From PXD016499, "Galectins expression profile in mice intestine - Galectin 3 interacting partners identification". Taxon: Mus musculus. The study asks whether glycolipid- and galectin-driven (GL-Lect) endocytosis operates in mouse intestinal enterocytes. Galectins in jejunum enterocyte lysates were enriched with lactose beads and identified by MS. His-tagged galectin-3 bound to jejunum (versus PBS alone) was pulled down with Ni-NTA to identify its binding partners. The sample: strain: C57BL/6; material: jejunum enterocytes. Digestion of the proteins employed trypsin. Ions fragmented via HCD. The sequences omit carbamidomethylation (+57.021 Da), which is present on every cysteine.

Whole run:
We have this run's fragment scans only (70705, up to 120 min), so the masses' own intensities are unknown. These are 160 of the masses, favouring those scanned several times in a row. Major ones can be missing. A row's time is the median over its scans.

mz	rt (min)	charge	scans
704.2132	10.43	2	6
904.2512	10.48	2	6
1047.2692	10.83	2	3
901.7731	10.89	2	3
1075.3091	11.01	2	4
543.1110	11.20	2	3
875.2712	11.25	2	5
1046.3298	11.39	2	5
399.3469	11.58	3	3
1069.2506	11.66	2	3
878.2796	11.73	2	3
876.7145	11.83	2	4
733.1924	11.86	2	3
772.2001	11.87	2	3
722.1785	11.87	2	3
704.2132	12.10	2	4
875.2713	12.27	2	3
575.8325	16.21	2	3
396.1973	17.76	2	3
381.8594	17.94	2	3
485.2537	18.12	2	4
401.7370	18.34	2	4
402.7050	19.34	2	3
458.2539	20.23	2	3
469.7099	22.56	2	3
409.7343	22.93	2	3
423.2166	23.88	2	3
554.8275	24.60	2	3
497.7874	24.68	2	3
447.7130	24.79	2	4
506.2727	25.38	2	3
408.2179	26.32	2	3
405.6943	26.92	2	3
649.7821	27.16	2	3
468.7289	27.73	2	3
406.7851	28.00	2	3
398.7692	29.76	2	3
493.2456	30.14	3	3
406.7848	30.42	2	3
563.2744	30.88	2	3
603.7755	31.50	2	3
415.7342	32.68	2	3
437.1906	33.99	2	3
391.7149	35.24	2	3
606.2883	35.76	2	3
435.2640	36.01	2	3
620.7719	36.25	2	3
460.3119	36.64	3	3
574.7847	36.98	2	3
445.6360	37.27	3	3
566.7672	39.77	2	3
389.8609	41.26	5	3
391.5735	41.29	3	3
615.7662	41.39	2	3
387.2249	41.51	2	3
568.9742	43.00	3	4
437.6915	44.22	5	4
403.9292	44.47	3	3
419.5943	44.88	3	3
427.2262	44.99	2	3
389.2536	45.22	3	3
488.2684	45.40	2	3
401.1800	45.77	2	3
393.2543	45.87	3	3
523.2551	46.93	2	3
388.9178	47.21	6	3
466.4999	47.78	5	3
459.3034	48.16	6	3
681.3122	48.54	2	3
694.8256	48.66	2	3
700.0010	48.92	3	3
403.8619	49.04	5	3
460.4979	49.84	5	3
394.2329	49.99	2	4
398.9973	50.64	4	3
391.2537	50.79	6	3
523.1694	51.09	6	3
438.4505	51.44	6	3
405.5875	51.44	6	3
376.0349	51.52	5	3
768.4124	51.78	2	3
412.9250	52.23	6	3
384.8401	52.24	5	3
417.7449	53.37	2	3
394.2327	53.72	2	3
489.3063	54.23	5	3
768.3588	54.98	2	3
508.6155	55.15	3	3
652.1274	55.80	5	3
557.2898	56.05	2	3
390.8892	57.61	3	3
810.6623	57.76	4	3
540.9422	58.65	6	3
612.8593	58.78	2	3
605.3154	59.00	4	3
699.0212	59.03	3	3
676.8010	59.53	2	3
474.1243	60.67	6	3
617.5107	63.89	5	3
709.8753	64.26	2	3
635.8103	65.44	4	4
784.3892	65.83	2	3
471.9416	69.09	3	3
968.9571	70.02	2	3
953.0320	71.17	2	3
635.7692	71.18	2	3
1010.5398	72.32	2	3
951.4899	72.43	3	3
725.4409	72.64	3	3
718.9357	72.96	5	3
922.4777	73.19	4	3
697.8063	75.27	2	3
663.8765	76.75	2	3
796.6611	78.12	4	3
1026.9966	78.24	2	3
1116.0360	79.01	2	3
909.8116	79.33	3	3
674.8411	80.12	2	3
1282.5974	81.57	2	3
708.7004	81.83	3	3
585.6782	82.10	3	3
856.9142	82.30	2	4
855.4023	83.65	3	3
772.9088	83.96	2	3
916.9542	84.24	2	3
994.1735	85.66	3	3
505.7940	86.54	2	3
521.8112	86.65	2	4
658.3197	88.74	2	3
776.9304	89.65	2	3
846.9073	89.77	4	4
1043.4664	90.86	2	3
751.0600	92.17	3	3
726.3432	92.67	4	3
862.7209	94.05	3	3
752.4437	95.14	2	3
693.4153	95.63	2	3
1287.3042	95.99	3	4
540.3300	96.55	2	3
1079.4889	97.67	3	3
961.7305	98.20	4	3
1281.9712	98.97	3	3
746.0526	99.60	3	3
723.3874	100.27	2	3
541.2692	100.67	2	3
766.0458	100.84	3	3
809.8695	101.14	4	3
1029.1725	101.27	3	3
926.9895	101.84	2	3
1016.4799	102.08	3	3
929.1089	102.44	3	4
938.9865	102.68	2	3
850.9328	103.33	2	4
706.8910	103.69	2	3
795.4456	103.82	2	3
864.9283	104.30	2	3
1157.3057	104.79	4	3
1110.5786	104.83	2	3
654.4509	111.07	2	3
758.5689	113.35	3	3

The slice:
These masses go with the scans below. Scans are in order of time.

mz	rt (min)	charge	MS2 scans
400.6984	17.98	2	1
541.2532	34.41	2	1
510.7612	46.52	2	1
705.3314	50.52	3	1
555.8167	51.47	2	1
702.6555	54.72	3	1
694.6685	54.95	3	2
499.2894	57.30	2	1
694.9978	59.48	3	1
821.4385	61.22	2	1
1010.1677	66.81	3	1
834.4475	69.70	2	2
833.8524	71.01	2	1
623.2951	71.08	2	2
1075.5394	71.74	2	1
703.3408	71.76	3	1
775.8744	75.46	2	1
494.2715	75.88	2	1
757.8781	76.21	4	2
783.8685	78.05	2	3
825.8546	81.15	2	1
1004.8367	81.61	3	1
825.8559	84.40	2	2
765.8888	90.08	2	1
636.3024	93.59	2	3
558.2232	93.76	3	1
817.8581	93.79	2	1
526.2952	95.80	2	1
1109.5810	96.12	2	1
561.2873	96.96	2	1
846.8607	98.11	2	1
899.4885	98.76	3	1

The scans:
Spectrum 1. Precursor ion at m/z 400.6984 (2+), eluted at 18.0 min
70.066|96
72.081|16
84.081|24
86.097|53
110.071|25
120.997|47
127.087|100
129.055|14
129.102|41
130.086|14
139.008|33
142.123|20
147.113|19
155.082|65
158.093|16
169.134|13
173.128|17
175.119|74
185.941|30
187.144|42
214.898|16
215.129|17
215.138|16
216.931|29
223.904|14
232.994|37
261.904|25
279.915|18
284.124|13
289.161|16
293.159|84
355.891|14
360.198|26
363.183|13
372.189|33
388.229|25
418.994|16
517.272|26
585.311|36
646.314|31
Best match: GPEEVNR (99%)
Peaks accounted for: 175.119: y1+, 289.161: y2+, 388.229: y3+, 517.272: y4+, 646.314: y5+, 372.189: y6++, 155.082: b2+, 284.124: b3+, 158.093: y1-NH3+, 363.183: y6-H2O++, 127.087: a2+, 70.066: P immonium, 72.081: V immonium

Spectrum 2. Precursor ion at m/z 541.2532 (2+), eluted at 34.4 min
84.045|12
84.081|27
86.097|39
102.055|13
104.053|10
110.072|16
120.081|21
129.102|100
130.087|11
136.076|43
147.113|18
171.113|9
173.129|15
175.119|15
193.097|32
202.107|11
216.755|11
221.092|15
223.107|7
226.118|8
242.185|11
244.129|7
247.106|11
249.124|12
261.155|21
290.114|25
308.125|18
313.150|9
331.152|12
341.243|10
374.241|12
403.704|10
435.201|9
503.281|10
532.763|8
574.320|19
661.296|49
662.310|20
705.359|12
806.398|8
Best match: GYSIPECQK (99%)
Peaks accounted for: 147.113: y1+, 435.201: y3+, 661.296: y5+, 331.152: y5++, 221.092: b2+, 308.125: b3+, 129.102: y1-H2O+, 130.087: y1-NH3+, 290.114: b3-H2O+, 193.097: a2+, 84.045: E-H2O immonium, 84.081: K-NH3 immonium, 86.097: L/I immonium, 102.055: E immonium, 136.076: Y immonium

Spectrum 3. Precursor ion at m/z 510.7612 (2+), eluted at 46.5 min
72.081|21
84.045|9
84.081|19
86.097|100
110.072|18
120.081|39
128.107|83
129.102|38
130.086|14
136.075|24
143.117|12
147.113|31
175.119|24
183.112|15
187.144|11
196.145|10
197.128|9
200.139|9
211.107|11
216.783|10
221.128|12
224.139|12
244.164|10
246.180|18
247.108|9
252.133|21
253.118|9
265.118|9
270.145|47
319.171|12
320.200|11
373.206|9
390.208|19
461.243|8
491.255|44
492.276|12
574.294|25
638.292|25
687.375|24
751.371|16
Best match: (+42.01)-LNIM(+15.99)TAGSR (75%)
Peaks accounted for: 175.119: y1+, 319.171: y3+, 390.208: y4+, 491.255: y5+, 638.292: y6+, 751.371: y7+, 270.145: b2+, 574.294: y6-CH4SO+, 687.375: y7-CH4SO+, 252.133: b2-H2O+, 253.118: b2-NH3+, 128.107: a1+, 86.097: L/I immonium

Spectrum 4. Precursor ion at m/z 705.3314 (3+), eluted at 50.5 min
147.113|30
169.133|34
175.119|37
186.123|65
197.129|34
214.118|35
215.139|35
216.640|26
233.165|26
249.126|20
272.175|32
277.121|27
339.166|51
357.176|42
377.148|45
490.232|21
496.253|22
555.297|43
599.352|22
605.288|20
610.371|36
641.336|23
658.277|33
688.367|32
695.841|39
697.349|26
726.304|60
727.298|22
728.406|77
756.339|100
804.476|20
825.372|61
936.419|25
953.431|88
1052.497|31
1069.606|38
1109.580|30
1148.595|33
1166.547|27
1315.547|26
Best match: NVM(+31.99)LLPVGSADDGAHSQNEK (40%)
Peaks accounted for: 147.113: y1+, 605.288: y5+, 1315.547: y13+, 658.277: y13++, 756.339: y15++, 214.118: b2+, 377.148: b3+, 490.232: b4+, 186.123: a2+

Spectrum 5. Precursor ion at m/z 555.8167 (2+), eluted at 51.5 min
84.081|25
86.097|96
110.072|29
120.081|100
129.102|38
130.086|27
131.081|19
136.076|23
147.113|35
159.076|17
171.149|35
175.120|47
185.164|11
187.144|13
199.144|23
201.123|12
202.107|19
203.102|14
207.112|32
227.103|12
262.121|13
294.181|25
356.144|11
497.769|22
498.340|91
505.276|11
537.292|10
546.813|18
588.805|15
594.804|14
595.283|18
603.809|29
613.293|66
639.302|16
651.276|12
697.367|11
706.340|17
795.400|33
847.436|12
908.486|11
Best match: unassigned

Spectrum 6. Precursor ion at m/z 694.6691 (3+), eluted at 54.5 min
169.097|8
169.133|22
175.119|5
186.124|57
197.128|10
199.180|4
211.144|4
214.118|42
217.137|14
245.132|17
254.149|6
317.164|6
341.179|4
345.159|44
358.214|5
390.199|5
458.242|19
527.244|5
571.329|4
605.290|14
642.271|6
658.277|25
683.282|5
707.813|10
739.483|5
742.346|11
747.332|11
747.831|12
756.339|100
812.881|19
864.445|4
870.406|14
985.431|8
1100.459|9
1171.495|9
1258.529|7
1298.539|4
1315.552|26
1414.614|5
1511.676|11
Best match: NVMLLPVGSADDGAHSQNEK (99%)
Peaks accounted for: 390.199: y3+, 605.290: y5+, 742.346: y6+, 870.406: y8+, 985.431: y9+, 1100.459: y10+, 1171.495: y11+, 1258.529: y12+, 1315.552: y13+, 658.277: y13++, 1414.614: y14+, 707.813: y14++, 1511.676: y15+, 756.339: y15++, 812.881: y16++, 214.118: b2+, 345.159: b3+, 458.242: b4+, 571.329: b5+, 747.332: y15-H2O++, 747.831: y15-NH3++, 186.124: a2+, 317.164: a3+, 169.133: int PV-CO, 197.128: int PV, 211.144: int LP, 217.137: int ML-CO, 245.132: int ML, 254.149: int PVG, 341.179: int PVGS, 358.214: int MLL, 527.244: int PVGSAD

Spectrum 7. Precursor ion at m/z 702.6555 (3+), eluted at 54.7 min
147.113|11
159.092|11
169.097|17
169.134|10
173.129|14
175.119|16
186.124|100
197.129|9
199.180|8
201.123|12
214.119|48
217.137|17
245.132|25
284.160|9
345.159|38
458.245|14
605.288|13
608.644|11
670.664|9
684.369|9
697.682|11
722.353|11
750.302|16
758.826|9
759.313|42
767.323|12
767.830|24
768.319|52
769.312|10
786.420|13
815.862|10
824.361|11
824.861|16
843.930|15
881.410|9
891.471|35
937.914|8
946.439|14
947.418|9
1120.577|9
Best match: NVMLLPVGSADDGAHSQNEK with an aluminium ion in place of three protons (+23.958 Da); the site is not settled (40%)
Peaks accounted for: 147.113: y1+, 605.288: y5+, 768.319: y15++, 824.861: y16++, 881.410: y17++, 214.119: b2+, 345.159: b3+, 458.245: b4+, 759.313: y15-H2O++, 815.862: y16-H2O++, 937.914: y18-H2O++, 186.124: a2+, 169.134: int PV-CO, 197.129: int PV, 217.137: int ML-CO, 245.132: int ML

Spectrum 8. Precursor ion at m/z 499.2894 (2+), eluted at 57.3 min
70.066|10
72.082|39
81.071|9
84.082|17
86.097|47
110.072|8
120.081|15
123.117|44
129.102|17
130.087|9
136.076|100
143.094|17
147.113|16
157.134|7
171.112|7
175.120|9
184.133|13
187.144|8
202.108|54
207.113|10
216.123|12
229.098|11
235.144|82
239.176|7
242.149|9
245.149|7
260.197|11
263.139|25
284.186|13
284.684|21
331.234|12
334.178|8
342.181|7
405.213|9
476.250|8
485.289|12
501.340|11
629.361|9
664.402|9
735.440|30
Best match: VYAYGLALK (99%)
Peaks accounted for: 147.113: y1+, 260.197: y2+, 331.234: y3+, 501.340: y5+, 664.402: y6+, 735.440: y7+, 263.139: b2+, 334.178: b3+, 129.102: y1-H2O+, 130.087: y1-NH3+, 235.144: a2+, 171.112: int GL, 242.149: int GLA, 405.213: int AYGL, 72.082: V immonium, 84.082: K-NH3 immonium, 86.097: L/I immonium, 136.076: Y immonium

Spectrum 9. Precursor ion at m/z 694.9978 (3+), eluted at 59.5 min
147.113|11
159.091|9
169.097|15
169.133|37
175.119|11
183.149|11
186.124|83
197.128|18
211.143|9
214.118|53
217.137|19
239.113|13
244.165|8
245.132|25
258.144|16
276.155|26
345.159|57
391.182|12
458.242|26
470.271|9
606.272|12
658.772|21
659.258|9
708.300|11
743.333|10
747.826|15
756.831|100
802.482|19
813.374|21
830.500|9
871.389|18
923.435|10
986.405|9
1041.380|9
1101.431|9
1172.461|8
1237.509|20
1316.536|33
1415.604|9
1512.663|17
Against scan 6, this peptide measures about 0.99 Da heavier. Shared peaks include that scan's b2+, b3+ and b4+. Shifted by that mass: that scan's y3+ to 391.182, y5+ to 606.272, y6+ to 743.333, y8+ to 871.389, y13+ to 1316.536.
Best match: NVMLLPVGSADDGAHSQN(+0.98)EK (99%)
Peaks accounted for: 147.113: y1+, 276.155: y2+, 391.182: y3+, 606.272: y5+, 743.333: y6+, 871.389: y8+, 1316.536: y13+, 658.772: y13++, 1415.604: y14+, 708.300: y14++, 1512.663: y15+, 756.831: y15++, 813.374: y16++, 214.118: b2+, 345.159: b3+, 458.242: b4+, 258.144: y2-H2O+, 747.826: y15-H2O++, 186.124: a2+, 169.133: int PV-CO, 183.149: int LP-CO, 197.128: int PV, 211.143: int LP, 217.137: int ML-CO, 245.132: int ML

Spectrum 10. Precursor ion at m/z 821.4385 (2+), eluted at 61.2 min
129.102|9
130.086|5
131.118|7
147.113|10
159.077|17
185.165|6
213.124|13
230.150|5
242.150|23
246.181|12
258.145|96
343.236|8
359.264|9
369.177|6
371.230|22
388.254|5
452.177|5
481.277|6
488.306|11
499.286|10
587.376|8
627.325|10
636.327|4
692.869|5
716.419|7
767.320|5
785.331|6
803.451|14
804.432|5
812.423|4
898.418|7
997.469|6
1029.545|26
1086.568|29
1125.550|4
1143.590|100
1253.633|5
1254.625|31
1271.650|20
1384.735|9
Best match: TGVLQGGPESEVEIVK (99%)
Peaks accounted for: 147.113: y1+, 246.181: y2+, 359.264: y3+, 488.306: y4+, 587.376: y5+, 716.419: y6+, 803.451: y7+, 1029.545: y9+, 1086.568: y10+, 1143.590: y11+, 1271.650: y12+, 636.327: y12++, 1384.735: y13+, 692.869: y13++, 159.077: b2+, 258.145: b3+, 371.230: b4+, 499.286: b5+, 129.102: y1-H2O+, 130.086: y1-NH3+, 1253.633: y12-H2O+, 1254.625: y12-NH3+, 627.325: y12-H2O++, 481.277: b5-H2O+, 230.150: a3+, 343.236: a4+, 242.150: int LQ

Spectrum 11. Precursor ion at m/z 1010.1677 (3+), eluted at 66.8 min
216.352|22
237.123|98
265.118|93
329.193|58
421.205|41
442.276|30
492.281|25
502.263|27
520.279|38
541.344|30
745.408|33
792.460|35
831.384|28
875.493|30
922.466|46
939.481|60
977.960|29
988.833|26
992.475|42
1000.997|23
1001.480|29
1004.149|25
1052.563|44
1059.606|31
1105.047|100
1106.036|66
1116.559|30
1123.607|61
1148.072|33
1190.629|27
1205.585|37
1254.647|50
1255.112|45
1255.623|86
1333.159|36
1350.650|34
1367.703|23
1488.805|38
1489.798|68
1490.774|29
Best match: TYVGVVDGEKEGDSPQLMAIM(+15.99)NHVLGPR (99%)
Peaks accounted for: 329.193: y3+, 442.276: y4+, 541.344: y5+, 939.481: y8+, 1052.563: y9+, 1123.607: y10+, 1254.647: y11+, 1148.072: y21++, 1205.585: y22++, 1255.112: y23++, 1333.159: y25++, 265.118: b2+, 421.205: b4+, 520.279: b5+, 831.384: b16++, 1350.650: b25++, 922.466: y8-NH3+, 1059.606: y10-CH4SO+, 502.263: b5-H2O+, 237.123: a2+, 492.281: a5+, 988.833: precursor-CH4SO+++, 1004.149: precursor-H2O+++, 1255.623: y23++ isotope

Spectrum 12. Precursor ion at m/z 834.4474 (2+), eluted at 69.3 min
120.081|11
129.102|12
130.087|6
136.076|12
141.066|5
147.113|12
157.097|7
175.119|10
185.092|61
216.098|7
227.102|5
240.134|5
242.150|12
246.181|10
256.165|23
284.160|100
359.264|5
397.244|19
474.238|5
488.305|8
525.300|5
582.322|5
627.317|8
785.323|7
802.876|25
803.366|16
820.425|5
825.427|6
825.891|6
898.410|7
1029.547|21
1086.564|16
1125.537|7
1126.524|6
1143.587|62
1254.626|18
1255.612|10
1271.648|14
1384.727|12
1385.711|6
Compared with scan 10, this peptide measures about 26.02 Da heavier. Shared peaks include scan 10's y2+, y3+, y4+, y9+, y10+, y11+, y12+ and y13+. Shifted by that mass: that scan's b2+ to 185.092, b3+ to 284.160, b4+ to 397.244, b5+ to 525.300.
Best match: (+26.02)-TGVLQGGPESEVEIVK (80%)
Peaks accounted for: 147.113: y1+, 246.181: y2+, 359.264: y3+, 488.305: y4+, 1029.547: y9+, 1086.564: y10+, 1143.587: y11+, 1271.648: y12+, 1384.727: y13+, 185.092: b2+, 284.160: b3+, 397.244: b4+, 525.300: b5+, 582.322: b6+, 129.102: y1-H2O+, 130.087: y1-NH3+, 1254.626: y12-NH3+, 627.317: y12-H2O++, 157.097: a2+, 256.165: a3+, 227.102: int PE, 242.150: int LQ

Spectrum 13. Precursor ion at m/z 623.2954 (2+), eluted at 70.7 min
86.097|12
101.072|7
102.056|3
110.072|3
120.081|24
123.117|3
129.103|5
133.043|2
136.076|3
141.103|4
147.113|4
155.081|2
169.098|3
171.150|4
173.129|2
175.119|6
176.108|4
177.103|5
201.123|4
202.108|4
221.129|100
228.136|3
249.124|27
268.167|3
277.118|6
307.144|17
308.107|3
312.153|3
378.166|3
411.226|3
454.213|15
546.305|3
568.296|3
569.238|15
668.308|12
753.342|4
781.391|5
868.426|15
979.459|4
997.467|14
Best match: TFESLVDFCK (99%)
Peaks accounted for: 147.113: y1+, 307.144: y2+, 454.213: y3+, 569.238: y4+, 668.308: y5+, 781.391: y6+, 868.426: y7+, 997.467: y8+, 249.124: b2+, 378.166: b3+, 129.103: y1-H2O+, 979.459: y8-H2O+, 221.129: a2+, 173.129: int SL-CO, 201.123: int SL, 277.118: int FE, 308.107: int FC, 86.097: L/I immonium, 102.056: E immonium, 120.081: F immonium, 133.043: C(cam) immonium

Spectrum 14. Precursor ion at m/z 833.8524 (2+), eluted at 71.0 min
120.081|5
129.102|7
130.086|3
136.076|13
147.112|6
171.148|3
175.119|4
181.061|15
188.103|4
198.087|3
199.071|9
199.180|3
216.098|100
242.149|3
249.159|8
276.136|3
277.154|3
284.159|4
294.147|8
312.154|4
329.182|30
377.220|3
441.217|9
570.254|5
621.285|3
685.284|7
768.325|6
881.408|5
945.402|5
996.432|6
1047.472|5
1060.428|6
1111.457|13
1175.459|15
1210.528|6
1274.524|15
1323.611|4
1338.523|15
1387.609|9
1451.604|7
Best match: SQLYDDLM(+15.99)DEFM(+15.99)K (99%)
Peaks accounted for: 147.112: y1+, 294.147: y2+, 441.217: y3+, 570.254: y4+, 685.284: y5+, 945.402: y7+, 1060.428: y8+, 1175.459: y9+, 1338.523: y10+, 1451.604: y11+, 216.098: b2+, 329.182: b3+, 129.102: y1-H2O+, 130.086: y1-NH3+, 276.136: y2-H2O+, 377.220: y3-CH4SO+, 621.285: y5-CH4SO+, 768.325: y6-CH4SO+, 881.408: y7-CH4SO+, 996.432: y8-CH4SO+, 1111.457: y9-CH4SO+, 1274.524: y10-CH4SO+, 1387.609: y11-CH4SO+, 198.087: b2-H2O+, 199.071: b2-NH3+, 312.154: b3-NH3+, 188.103: a2+, 242.149: int QL, 249.159: int LY-CO, 277.154: int LY, 120.081: F immonium, 136.076: Y immonium

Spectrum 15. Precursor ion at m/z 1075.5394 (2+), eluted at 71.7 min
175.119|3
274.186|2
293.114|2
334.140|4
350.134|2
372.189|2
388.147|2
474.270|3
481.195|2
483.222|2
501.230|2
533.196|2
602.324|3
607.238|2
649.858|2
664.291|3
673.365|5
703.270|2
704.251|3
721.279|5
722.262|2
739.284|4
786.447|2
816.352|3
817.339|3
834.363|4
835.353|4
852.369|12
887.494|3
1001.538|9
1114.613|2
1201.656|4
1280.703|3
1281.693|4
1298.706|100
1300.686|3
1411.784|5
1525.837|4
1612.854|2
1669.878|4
Best match: STYEGSNIPSINTLAQAEVR (99%)
Peaks accounted for: 175.119: y1+, 274.186: y2+, 474.270: y4+, 602.324: y5+, 673.365: y6+, 786.447: y7+, 887.494: y8+, 1001.538: y9+, 1114.613: y10+, 1201.656: y11+, 1298.706: y12+, 649.858: y12++, 1411.784: y13+, 1525.837: y14+, 1612.854: y15+, 1669.878: y16+, 481.195: b4+, 739.284: b7+, 852.369: b8+, 1280.703: y12-H2O+, 1281.693: y12-NH3+, 334.140: b3-H2O+, 607.238: b6-H2O+, 721.279: b7-H2O+, 722.262: b7-NH3+, 834.363: b8-H2O+, 835.353: b8-NH3+, 293.114: int YE, 350.134: int YEG, 372.189: int GSNI, 388.147: int EGSN

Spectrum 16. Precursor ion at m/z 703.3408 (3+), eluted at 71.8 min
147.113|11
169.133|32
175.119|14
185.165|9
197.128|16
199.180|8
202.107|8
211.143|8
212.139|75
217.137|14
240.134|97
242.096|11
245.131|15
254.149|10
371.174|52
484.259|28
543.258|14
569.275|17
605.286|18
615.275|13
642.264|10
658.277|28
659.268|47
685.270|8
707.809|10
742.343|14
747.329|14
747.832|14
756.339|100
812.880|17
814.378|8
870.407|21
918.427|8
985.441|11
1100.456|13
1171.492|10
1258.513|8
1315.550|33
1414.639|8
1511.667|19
Against scan 6, this peptide measures about 26.02 Da heavier. The peaks in common include that scan's y11+, y12+, y13+, y13++, y14++, y15+, y15++ and y16++. Shifted by that mass: scan 6's b2+ to 240.134, b3+ to 371.174, b4+ to 484.259.
Best match: (+26.02)-NVMLLPVGSADDGAHSQNEK (90%)
Peaks accounted for: 147.113: y1+, 605.286: y5+, 742.343: y6+, 870.407: y8+, 985.441: y9+, 1100.456: y10+, 1171.492: y11+, 1258.513: y12+, 1315.550: y13+, 658.277: y13++, 707.809: y14++, 1511.667: y15+, 756.339: y15++, 812.880: y16++, 240.134: b2+, 371.174: b3+, 484.259: b4+, 747.329: y15-H2O++, 747.832: y15-NH3++, 212.139: a2+, 169.133: int PV-CO, 197.128: int PV, 211.143: int LP, 217.137: int ML-CO, 245.131: int ML, 254.149: int PVG

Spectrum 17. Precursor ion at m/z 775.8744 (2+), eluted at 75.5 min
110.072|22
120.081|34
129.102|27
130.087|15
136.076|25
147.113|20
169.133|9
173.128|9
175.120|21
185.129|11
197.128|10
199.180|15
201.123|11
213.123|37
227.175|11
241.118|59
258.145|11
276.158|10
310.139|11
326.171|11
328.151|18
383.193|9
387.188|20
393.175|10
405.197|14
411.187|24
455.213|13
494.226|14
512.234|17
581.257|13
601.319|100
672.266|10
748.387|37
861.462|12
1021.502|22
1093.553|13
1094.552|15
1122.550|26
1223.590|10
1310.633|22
Best match: (+26.02)-VDSTTCLFPVEEK (85%)
Peaks accounted for: 147.113: y1+, 276.158: y2+, 405.197: y3+, 601.319: y5+, 748.387: y6+, 1021.502: y8+, 1122.550: y9+, 1223.590: y10+, 1310.633: y11+, 241.118: b2+, 328.151: b3+, 129.102: y1-H2O+, 130.087: y1-NH3+, 258.145: y2-H2O+, 387.188: y3-H2O+, 310.139: b3-H2O+, 411.187: b4-H2O+, 512.234: b5-H2O+, 672.266: b6-H2O+, 213.123: a2+, 169.133: int PV-CO, 197.128: int PV, 326.171: int PVE, 455.213: int PVEE, 120.081: F immonium

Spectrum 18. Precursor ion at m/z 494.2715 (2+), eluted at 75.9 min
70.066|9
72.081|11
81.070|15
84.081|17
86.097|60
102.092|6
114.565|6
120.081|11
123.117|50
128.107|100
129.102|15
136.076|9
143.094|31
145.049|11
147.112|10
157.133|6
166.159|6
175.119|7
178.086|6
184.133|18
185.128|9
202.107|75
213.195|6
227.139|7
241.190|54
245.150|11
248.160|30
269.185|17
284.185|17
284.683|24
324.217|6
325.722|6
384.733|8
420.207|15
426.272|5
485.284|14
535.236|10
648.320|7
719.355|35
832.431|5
Best match: (+42.01)-IIALDGDTK (85%)
Peaks accounted for: 147.112: y1+, 248.160: y2+, 420.207: y4+, 535.236: y5+, 648.320: y6+, 719.355: y7+, 832.431: y8+, 269.185: b2+, 129.102: y1-H2O+, 128.107: a1+, 241.190: a2+, 157.133: int IA-CO, 185.128: int IA, 84.081: K-NH3 immonium, 86.097: L/I immonium

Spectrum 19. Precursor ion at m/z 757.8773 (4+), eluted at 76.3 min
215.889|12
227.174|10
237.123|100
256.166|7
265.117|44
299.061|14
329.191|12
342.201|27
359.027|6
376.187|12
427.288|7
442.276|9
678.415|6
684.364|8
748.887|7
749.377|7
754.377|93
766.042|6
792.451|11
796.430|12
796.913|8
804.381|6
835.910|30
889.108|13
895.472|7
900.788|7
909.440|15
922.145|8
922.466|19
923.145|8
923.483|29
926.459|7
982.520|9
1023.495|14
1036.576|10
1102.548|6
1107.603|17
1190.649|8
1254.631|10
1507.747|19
Same neutral mass as scan 11, at another charge, but 9 min later. A modification may sit on another residue here, which would move the fragments between the two sites. The peaks in common include that scan's b2+, y3+, y4+ and y11+.
Best match: TYVGVVDGEKEGDSPQLM(+15.99)AIMNHVLGPR (90%)
Peaks accounted for: 329.191: y3+, 442.276: y4+, 678.415: y6+, 792.451: y7+, 923.483: y8+, 1036.576: y9+, 1107.603: y10+, 1254.631: y11+, 684.364: y12++, 796.913: y14++, 926.459: y17++, 889.108: y25+++, 922.145: y26+++, 265.117: b2+, 900.788: b25+++, 1190.649: y11-CH4SO+, 237.123: a2+, 256.166: int VGV

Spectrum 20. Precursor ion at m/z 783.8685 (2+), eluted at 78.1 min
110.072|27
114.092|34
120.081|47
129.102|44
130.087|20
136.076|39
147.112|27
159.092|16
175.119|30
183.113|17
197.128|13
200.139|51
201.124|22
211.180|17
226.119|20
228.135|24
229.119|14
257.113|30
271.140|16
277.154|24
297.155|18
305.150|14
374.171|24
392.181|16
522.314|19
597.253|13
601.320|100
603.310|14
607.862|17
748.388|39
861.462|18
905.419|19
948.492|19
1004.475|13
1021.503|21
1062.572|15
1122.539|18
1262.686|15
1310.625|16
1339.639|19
Compared with scan 17, the neutral mass is about 15.99 Da heavier. Recurring here: that scan's y1+, y5+, y6+, y8+, y9+ and y11+. Moved by the same mass: scan 17's b2+ to 257.113.
Best match: (+42.01)-VDSTTCLFPVEEK (80%)
Peaks accounted for: 147.112: y1+, 601.320: y5+, 748.388: y6+, 861.462: y7+, 1021.503: y8+, 1122.539: y9+, 1310.625: y11+, 257.113: b2+, 129.102: y1-H2O+, 130.087: y1-NH3+, 1004.475: y8-NH3+, 114.092: a1+, 229.119: a2+, 197.128: int PV, 120.081: F immonium

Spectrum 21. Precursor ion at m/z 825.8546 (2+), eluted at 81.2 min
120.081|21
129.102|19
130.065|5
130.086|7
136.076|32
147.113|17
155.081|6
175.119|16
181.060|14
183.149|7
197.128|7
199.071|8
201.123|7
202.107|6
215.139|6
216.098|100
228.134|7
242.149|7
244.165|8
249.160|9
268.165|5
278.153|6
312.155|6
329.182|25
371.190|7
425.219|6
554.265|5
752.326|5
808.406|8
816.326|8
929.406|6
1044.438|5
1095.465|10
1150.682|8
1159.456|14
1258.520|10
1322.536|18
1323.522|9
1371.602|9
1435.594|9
Relative to scan 14, this peptide measures about 16.00 Da lighter. Recurring here: scan 14's b2+, b3+ and y1+. Moved by the same mass: scan 14's y2+ to 278.153, y3+ to 425.219, y4+ to 554.265, y7+ to 929.406, y8+ to 1044.438.
Best match: SQLYDDLM(+15.99)DEFMK (99%)
Peaks accounted for: 147.113: y1+, 278.153: y2+, 425.219: y3+, 554.265: y4+, 816.326: y6+, 929.406: y7+, 1044.438: y8+, 1159.456: y9+, 1322.536: y10+, 216.098: b2+, 329.182: b3+, 129.102: y1-H2O+, 130.086: y1-NH3+, 752.326: y6-CH4SO+, 1095.465: y9-CH4SO+, 199.071: b2-NH3+, 312.155: b3-NH3+, 242.149: int QL, 120.081: F immonium, 136.076: Y immonium

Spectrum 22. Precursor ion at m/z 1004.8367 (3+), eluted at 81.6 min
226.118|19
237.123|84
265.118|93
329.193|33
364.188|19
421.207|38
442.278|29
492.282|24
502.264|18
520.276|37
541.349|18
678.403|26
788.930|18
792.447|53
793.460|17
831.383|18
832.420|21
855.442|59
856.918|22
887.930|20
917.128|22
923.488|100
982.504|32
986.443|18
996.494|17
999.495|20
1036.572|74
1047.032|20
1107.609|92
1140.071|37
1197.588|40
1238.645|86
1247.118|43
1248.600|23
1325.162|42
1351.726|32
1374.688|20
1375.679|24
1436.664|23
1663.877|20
Relative to scan 19, the neutral mass is about 15.99 Da lighter. Shared peaks include scan 19's b2+, y3+, y4+, y6+, y7+, y8+, y9+ and y10+. Shifted by that mass, divided by the ion's charge: that scan's y11+ to 1238.645, y14++ to 788.930.
Best match: TYVGVVDGEKEGDSPQLMAIMNHVLGPR (99%)
Peaks accounted for: 329.193: y3+, 442.278: y4+, 541.349: y5+, 678.403: y6+, 792.447: y7+, 923.488: y8+, 1036.572: y9+, 1107.609: y10+, 1238.645: y11+, 1351.726: y12+, 788.930: y14++, 1663.877: y15+, 1047.032: y19++, 1140.071: y21++, 1197.588: y22++, 1247.118: y23++, 1325.162: y25++, 1374.688: y26++, 265.118: b2+, 364.188: b3+, 421.207: b4+, 520.276: b5+, 1436.664: b14+, 831.383: b16++, 887.930: b17++, 502.264: b5-H2O+, 237.123: a2+, 492.282: a5+, 226.118: int PQ

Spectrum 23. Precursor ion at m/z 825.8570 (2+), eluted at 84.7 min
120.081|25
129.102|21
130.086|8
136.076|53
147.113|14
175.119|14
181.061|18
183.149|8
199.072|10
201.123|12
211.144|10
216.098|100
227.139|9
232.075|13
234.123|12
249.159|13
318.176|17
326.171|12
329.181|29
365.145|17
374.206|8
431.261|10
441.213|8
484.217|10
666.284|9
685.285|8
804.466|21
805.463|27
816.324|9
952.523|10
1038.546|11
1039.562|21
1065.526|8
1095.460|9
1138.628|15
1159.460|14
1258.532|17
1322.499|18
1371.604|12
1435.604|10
The same precursor as scan 21, but 4 min later. A modification may sit on another residue here, which would move the fragments between the two sites. The peaks in common include that scan's b2+, b3+, y1+, y6+ and y9+.
Best match: SQLYDDLMDEFM(+15.99)K (99%)
Peaks accounted for: 147.113: y1+, 441.213: y3+, 685.285: y5+, 816.324: y6+, 1159.460: y9+, 1435.604: y11+, 216.098: b2+, 329.181: b3+, 129.102: y1-H2O+, 130.086: y1-NH3+, 1095.460: y9-CH4SO+, 1258.532: y10-CH4SO+, 1371.604: y11-CH4SO+, 199.072: b2-NH3+, 120.081: F immonium, 136.076: Y immonium

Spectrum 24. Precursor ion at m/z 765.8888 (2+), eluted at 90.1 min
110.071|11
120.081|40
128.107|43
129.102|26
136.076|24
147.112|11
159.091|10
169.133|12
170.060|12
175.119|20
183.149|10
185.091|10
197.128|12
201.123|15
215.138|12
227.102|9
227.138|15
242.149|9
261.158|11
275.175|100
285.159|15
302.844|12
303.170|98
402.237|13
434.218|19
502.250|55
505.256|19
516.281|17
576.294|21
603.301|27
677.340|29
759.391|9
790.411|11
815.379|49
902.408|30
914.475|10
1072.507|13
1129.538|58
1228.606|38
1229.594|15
Best match: (+42.01)-IFVGGLSPDTPEEK (80%)
Peaks accounted for: 147.112: y1+, 502.250: y4+, 603.301: y5+, 815.379: y7+, 902.408: y8+, 1072.507: y10+, 1129.538: y11+, 1228.606: y12+, 303.170: b2+, 402.237: b3+, 516.281: b5+, 129.102: y1-H2O+, 285.159: b2-H2O+, 128.107: a1+, 275.175: a2+, 185.091: int SP, 201.123: int LS, 227.102: int PE, 120.081: F immonium

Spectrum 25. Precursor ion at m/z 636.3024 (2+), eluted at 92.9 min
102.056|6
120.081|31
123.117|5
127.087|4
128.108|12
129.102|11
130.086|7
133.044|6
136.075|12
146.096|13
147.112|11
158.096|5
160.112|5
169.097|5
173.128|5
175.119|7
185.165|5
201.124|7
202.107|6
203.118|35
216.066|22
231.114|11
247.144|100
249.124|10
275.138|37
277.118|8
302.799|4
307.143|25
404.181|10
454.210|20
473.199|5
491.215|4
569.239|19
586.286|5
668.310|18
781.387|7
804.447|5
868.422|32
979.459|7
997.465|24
Compared with scan 13, the neutral mass is about 26.01 Da heavier. The peaks in common include scan 13's y1+, y2+, y3+, y4+, y5+, y6+, y7+ and y8+. Shifted by that mass: scan 13's b2+ to 275.138, b3+ to 404.181.
Best match: (+26.02)-TFESLVDFCK (70%)
Peaks accounted for: 147.112: y1+, 307.143: y2+, 454.210: y3+, 569.239: y4+, 668.310: y5+, 781.387: y6+, 868.422: y7+, 997.465: y8+, 275.138: b2+, 404.181: b3+, 491.215: b4+, 129.102: y1-H2O+, 130.086: y1-NH3+, 979.459: y8-H2O+, 473.199: b4-H2O+, 586.286: b5-H2O+, 247.144: a2+, 173.128: int SL-CO, 201.124: int SL, 249.124: int FE-CO, 277.118: int FE, 102.056: E immonium, 120.081: F immonium, 133.044: C(cam) immonium

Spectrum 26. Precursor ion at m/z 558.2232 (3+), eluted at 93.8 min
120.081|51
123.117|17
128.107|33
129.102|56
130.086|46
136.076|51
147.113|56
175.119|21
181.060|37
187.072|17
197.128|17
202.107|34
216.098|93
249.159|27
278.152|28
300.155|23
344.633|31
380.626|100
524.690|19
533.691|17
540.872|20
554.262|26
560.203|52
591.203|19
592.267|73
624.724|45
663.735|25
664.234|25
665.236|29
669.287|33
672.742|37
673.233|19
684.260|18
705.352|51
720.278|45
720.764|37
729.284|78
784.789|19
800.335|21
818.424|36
Compared with scan 21, the neutral mass is about 21.95 Da heavier. Shared peaks include scan 21's b2+, y1+, y2+ and y4+.
Best match: SQLYDDLMDEFMK and a calcium ion in place of two protons (+37.947 Da), position not fixed by the fragments (90%)
Peaks accounted for: 147.113: y1+, 278.152: y2+, 554.262: y4+, 669.287: y5+, 800.335: y6+, 533.691: y8++, 591.203: y9++, 672.742: y10++, 729.284: y11++, 216.098: b2+, 129.102: y1-H2O+, 130.086: y1-NH3+, 524.690: y8-H2O++, 663.735: y10-H2O++, 664.234: y10-NH3++, 720.278: y11-H2O++, 720.764: y11-NH3++, 784.789: y12-NH3++, 120.081: F immonium, 136.076: Y immonium

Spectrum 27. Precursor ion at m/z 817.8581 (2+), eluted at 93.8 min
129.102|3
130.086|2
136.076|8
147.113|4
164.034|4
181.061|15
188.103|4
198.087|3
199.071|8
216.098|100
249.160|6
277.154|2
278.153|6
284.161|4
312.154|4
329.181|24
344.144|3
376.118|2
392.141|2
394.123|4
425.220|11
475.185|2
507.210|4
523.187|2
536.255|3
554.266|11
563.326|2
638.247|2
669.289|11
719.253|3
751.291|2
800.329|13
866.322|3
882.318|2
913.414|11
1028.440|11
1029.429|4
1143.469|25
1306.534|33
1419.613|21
Relative to scan 21, this peptide measures about 15.99 Da lighter. The peaks in common include scan 21's b2+, b3+, y1+, y2+, y3+ and y4+. Moved by the same mass: scan 21's y6+ to 800.329, y7+ to 913.414, y8+ to 1028.440, y9+ to 1143.469, y10+ to 1306.534.
Best match: SQLYDDLMDEFMK (99%)
Peaks accounted for: 147.113: y1+, 278.153: y2+, 425.220: y3+, 554.266: y4+, 669.289: y5+, 800.329: y6+, 913.414: y7+, 1028.440: y8+, 1143.469: y9+, 1306.534: y10+, 1419.613: y11+, 216.098: b2+, 329.181: b3+, 129.102: y1-H2O+, 130.086: y1-NH3+, 536.255: y4-H2O+, 198.087: b2-H2O+, 199.071: b2-NH3+, 312.154: b3-NH3+, 188.103: a2+, 249.160: int LY-CO, 277.154: int LY, 344.144: int DDL, 376.118: int MDE, 394.123: int YDD, 475.185: int DDLM, 507.210: int LYDD, 523.187: int MDEF, 136.076: Y immonium

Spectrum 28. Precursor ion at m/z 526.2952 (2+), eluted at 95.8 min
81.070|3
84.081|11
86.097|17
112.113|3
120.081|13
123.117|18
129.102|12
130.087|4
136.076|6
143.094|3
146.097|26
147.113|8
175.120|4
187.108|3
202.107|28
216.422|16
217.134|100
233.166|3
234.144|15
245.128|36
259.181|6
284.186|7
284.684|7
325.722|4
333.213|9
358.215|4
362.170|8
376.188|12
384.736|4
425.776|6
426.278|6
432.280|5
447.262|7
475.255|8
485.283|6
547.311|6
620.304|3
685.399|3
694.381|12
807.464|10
Best match: (+26.02)-AFLFDVVSK (85%)
Peaks accounted for: 147.113: y1+, 234.144: y2+, 333.213: y3+, 432.280: y4+, 547.311: y5+, 694.381: y6+, 807.464: y7+, 245.128: b2+, 358.215: b3+, 620.304: b5+, 129.102: y1-H2O+, 130.087: y1-NH3+, 217.134: a2+, 187.108: int VS, 362.170: int FDV, 376.188: int LFD, 475.255: int LFDV, 84.081: K-NH3 immonium, 86.097: L/I immonium, 120.081: F immonium

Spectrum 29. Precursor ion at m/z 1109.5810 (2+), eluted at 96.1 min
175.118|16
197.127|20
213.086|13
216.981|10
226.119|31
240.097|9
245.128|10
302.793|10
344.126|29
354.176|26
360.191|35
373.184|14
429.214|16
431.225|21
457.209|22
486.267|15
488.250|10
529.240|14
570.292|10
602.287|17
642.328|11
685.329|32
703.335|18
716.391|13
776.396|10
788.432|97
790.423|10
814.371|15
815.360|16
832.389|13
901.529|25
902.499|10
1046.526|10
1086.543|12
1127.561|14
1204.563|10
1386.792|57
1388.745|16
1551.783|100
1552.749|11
Best match: (+26.02)-LGYAGNTEPQFIIPSCIAIK (90%)
Peaks accounted for: 788.432: y7+, 901.529: y8+, 1386.792: y12+, 197.127: b2+, 360.191: b3+, 431.225: b4+, 488.250: b5+, 602.287: b6+, 703.335: b7+, 832.389: b8+, 1204.563: b11+, 685.329: b7-H2O+, 814.371: b8-H2O+, 815.360: b8-NH3+, 226.119: int PQ, 373.184: int PQF, 486.267: int PQFI, 529.240: int PSCIA, 642.328: int PSCIAI

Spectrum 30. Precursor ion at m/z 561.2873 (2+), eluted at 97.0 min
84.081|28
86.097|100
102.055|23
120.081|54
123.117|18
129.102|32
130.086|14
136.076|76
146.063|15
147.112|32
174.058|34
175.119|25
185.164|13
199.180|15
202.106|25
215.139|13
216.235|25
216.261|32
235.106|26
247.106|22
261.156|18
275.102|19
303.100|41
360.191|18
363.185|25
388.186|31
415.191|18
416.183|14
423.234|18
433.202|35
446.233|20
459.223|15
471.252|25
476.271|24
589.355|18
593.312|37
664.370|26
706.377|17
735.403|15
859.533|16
Best match: (+42.01)-MEIIFGQNK (99%)
Peaks accounted for: 147.112: y1+, 261.156: y2+, 446.233: y4+, 593.312: y5+, 706.377: y6+, 174.058: b1+, 303.100: b2+, 416.183: b3+, 129.102: y1-H2O+, 130.086: y1-NH3+, 146.063: a1+, 275.102: a2+, 388.186: a3+, 84.081: K-NH3 immonium, 86.097: L/I immonium, 102.055: E immonium, 120.081: F immonium

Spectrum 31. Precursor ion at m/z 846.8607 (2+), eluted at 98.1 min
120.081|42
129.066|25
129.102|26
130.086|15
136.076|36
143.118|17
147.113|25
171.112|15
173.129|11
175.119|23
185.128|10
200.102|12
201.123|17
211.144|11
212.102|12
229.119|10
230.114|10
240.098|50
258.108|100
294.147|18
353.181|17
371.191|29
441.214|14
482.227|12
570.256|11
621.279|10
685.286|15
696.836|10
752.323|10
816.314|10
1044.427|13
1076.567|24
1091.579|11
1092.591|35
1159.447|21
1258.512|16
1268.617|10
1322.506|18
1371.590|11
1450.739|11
Compared with scan 14, this peptide measures about 26.02 Da heavier. The peaks in common include that scan's y1+, y2+, y3+, y4+ and y5+.
Best match: (+42.01)-SQLYDDLMDEFM(+15.99)K (85%)
Peaks accounted for: 147.113: y1+, 294.147: y2+, 441.214: y3+, 570.256: y4+, 685.286: y5+, 816.314: y6+, 1044.427: y8+, 1159.447: y9+, 1322.506: y10+, 258.108: b2+, 371.191: b3+, 129.102: y1-H2O+, 130.086: y1-NH3+, 752.323: y6-CH4SO+, 240.098: b2-H2O+, 353.181: b3-H2O+, 230.114: a2+, 201.123: int DL-CO, 229.119: int DL, 120.081: F immonium, 136.076: Y immonium

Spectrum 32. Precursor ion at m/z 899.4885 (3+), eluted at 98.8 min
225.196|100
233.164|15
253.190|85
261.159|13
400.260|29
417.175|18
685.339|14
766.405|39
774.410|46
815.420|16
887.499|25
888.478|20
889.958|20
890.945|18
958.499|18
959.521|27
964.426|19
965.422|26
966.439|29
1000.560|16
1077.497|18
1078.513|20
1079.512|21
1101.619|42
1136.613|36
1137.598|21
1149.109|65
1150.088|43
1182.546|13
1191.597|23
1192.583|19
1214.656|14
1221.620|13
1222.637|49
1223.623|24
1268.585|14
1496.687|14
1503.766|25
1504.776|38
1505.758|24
Best match: (+26.02)-IIFPAAEDKDQDLITIIGKEDAVR (35%)
Peaks accounted for: 774.410: y7+, 887.499: y8+, 1000.560: y9+, 1101.619: y10+, 1149.109: y21++, 766.405: y21+++, 1222.637: y22++, 253.190: b2+, 400.260: b3+, 685.339: b12++, 225.196: a2+, 233.164: int IF-CO, 261.159: int IF

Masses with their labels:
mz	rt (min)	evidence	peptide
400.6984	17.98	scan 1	GPEEVNR
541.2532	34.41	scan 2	GYSIPECQK
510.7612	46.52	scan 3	(+42.01)-LNIM(+15.99)TAGSR (uncertain)
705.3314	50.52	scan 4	NVM(+31.99)LLPVGSADDGAHSQNEK (only a guess)
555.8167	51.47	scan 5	no label
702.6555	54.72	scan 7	NVMLLPVGSADDGAHSQNEK + an aluminium ion in place of three protons (+23.958 Da) (site open) (only a guess)
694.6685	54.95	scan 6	NVMLLPVGSADDGAHSQNEK
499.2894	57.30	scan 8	VYAYGLALK
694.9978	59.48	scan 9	NVMLLPVGSADDGAHSQN(+0.98)EK
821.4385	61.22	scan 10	TGVLQGGPESEVEIVK
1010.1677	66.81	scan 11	TYVGVVDGEKEGDSPQLMAIM(+15.99)NHVLGPR
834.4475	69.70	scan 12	(+26.02)-TGVLQGGPESEVEIVK (uncertain)
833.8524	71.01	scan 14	SQLYDDLM(+15.99)DEFM(+15.99)K
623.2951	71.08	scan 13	TFESLVDFCK
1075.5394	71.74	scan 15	STYEGSNIPSINTLAQAEVR
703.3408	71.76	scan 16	(+26.02)-NVMLLPVGSADDGAHSQNEK
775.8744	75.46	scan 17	(+26.02)-VDSTTCLFPVEEK
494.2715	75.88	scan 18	(+42.01)-IIALDGDTK
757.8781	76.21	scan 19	TYVGVVDGEKEGDSPQLM(+15.99)AIMNHVLGPR
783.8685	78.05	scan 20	(+42.01)-VDSTTCLFPVEEK (uncertain)
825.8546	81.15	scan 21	SQLYDDLM(+15.99)DEFMK
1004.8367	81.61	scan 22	TYVGVVDGEKEGDSPQLMAIMNHVLGPR
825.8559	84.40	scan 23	SQLYDDLMDEFM(+15.99)K
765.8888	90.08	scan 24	(+42.01)-IFVGGLSPDTPEEK (uncertain)
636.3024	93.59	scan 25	(+26.02)-TFESLVDFCK (uncertain)
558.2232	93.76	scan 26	SQLYDDLMDEFMK with a calcium ion in place of two protons (+37.947 Da) (unlocalised)
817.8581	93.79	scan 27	SQLYDDLMDEFMK
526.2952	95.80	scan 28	(+26.02)-AFLFDVVSK
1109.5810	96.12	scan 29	(+26.02)-LGYAGNTEPQFIIPSCIAIK
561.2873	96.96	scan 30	(+42.01)-MEIIFGQNK
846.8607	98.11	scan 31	(+42.01)-SQLYDDLMDEFM(+15.99)K
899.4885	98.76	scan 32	(+26.02)-IIFPAAEDKDQDLITIIGKEDAVR (only a guess)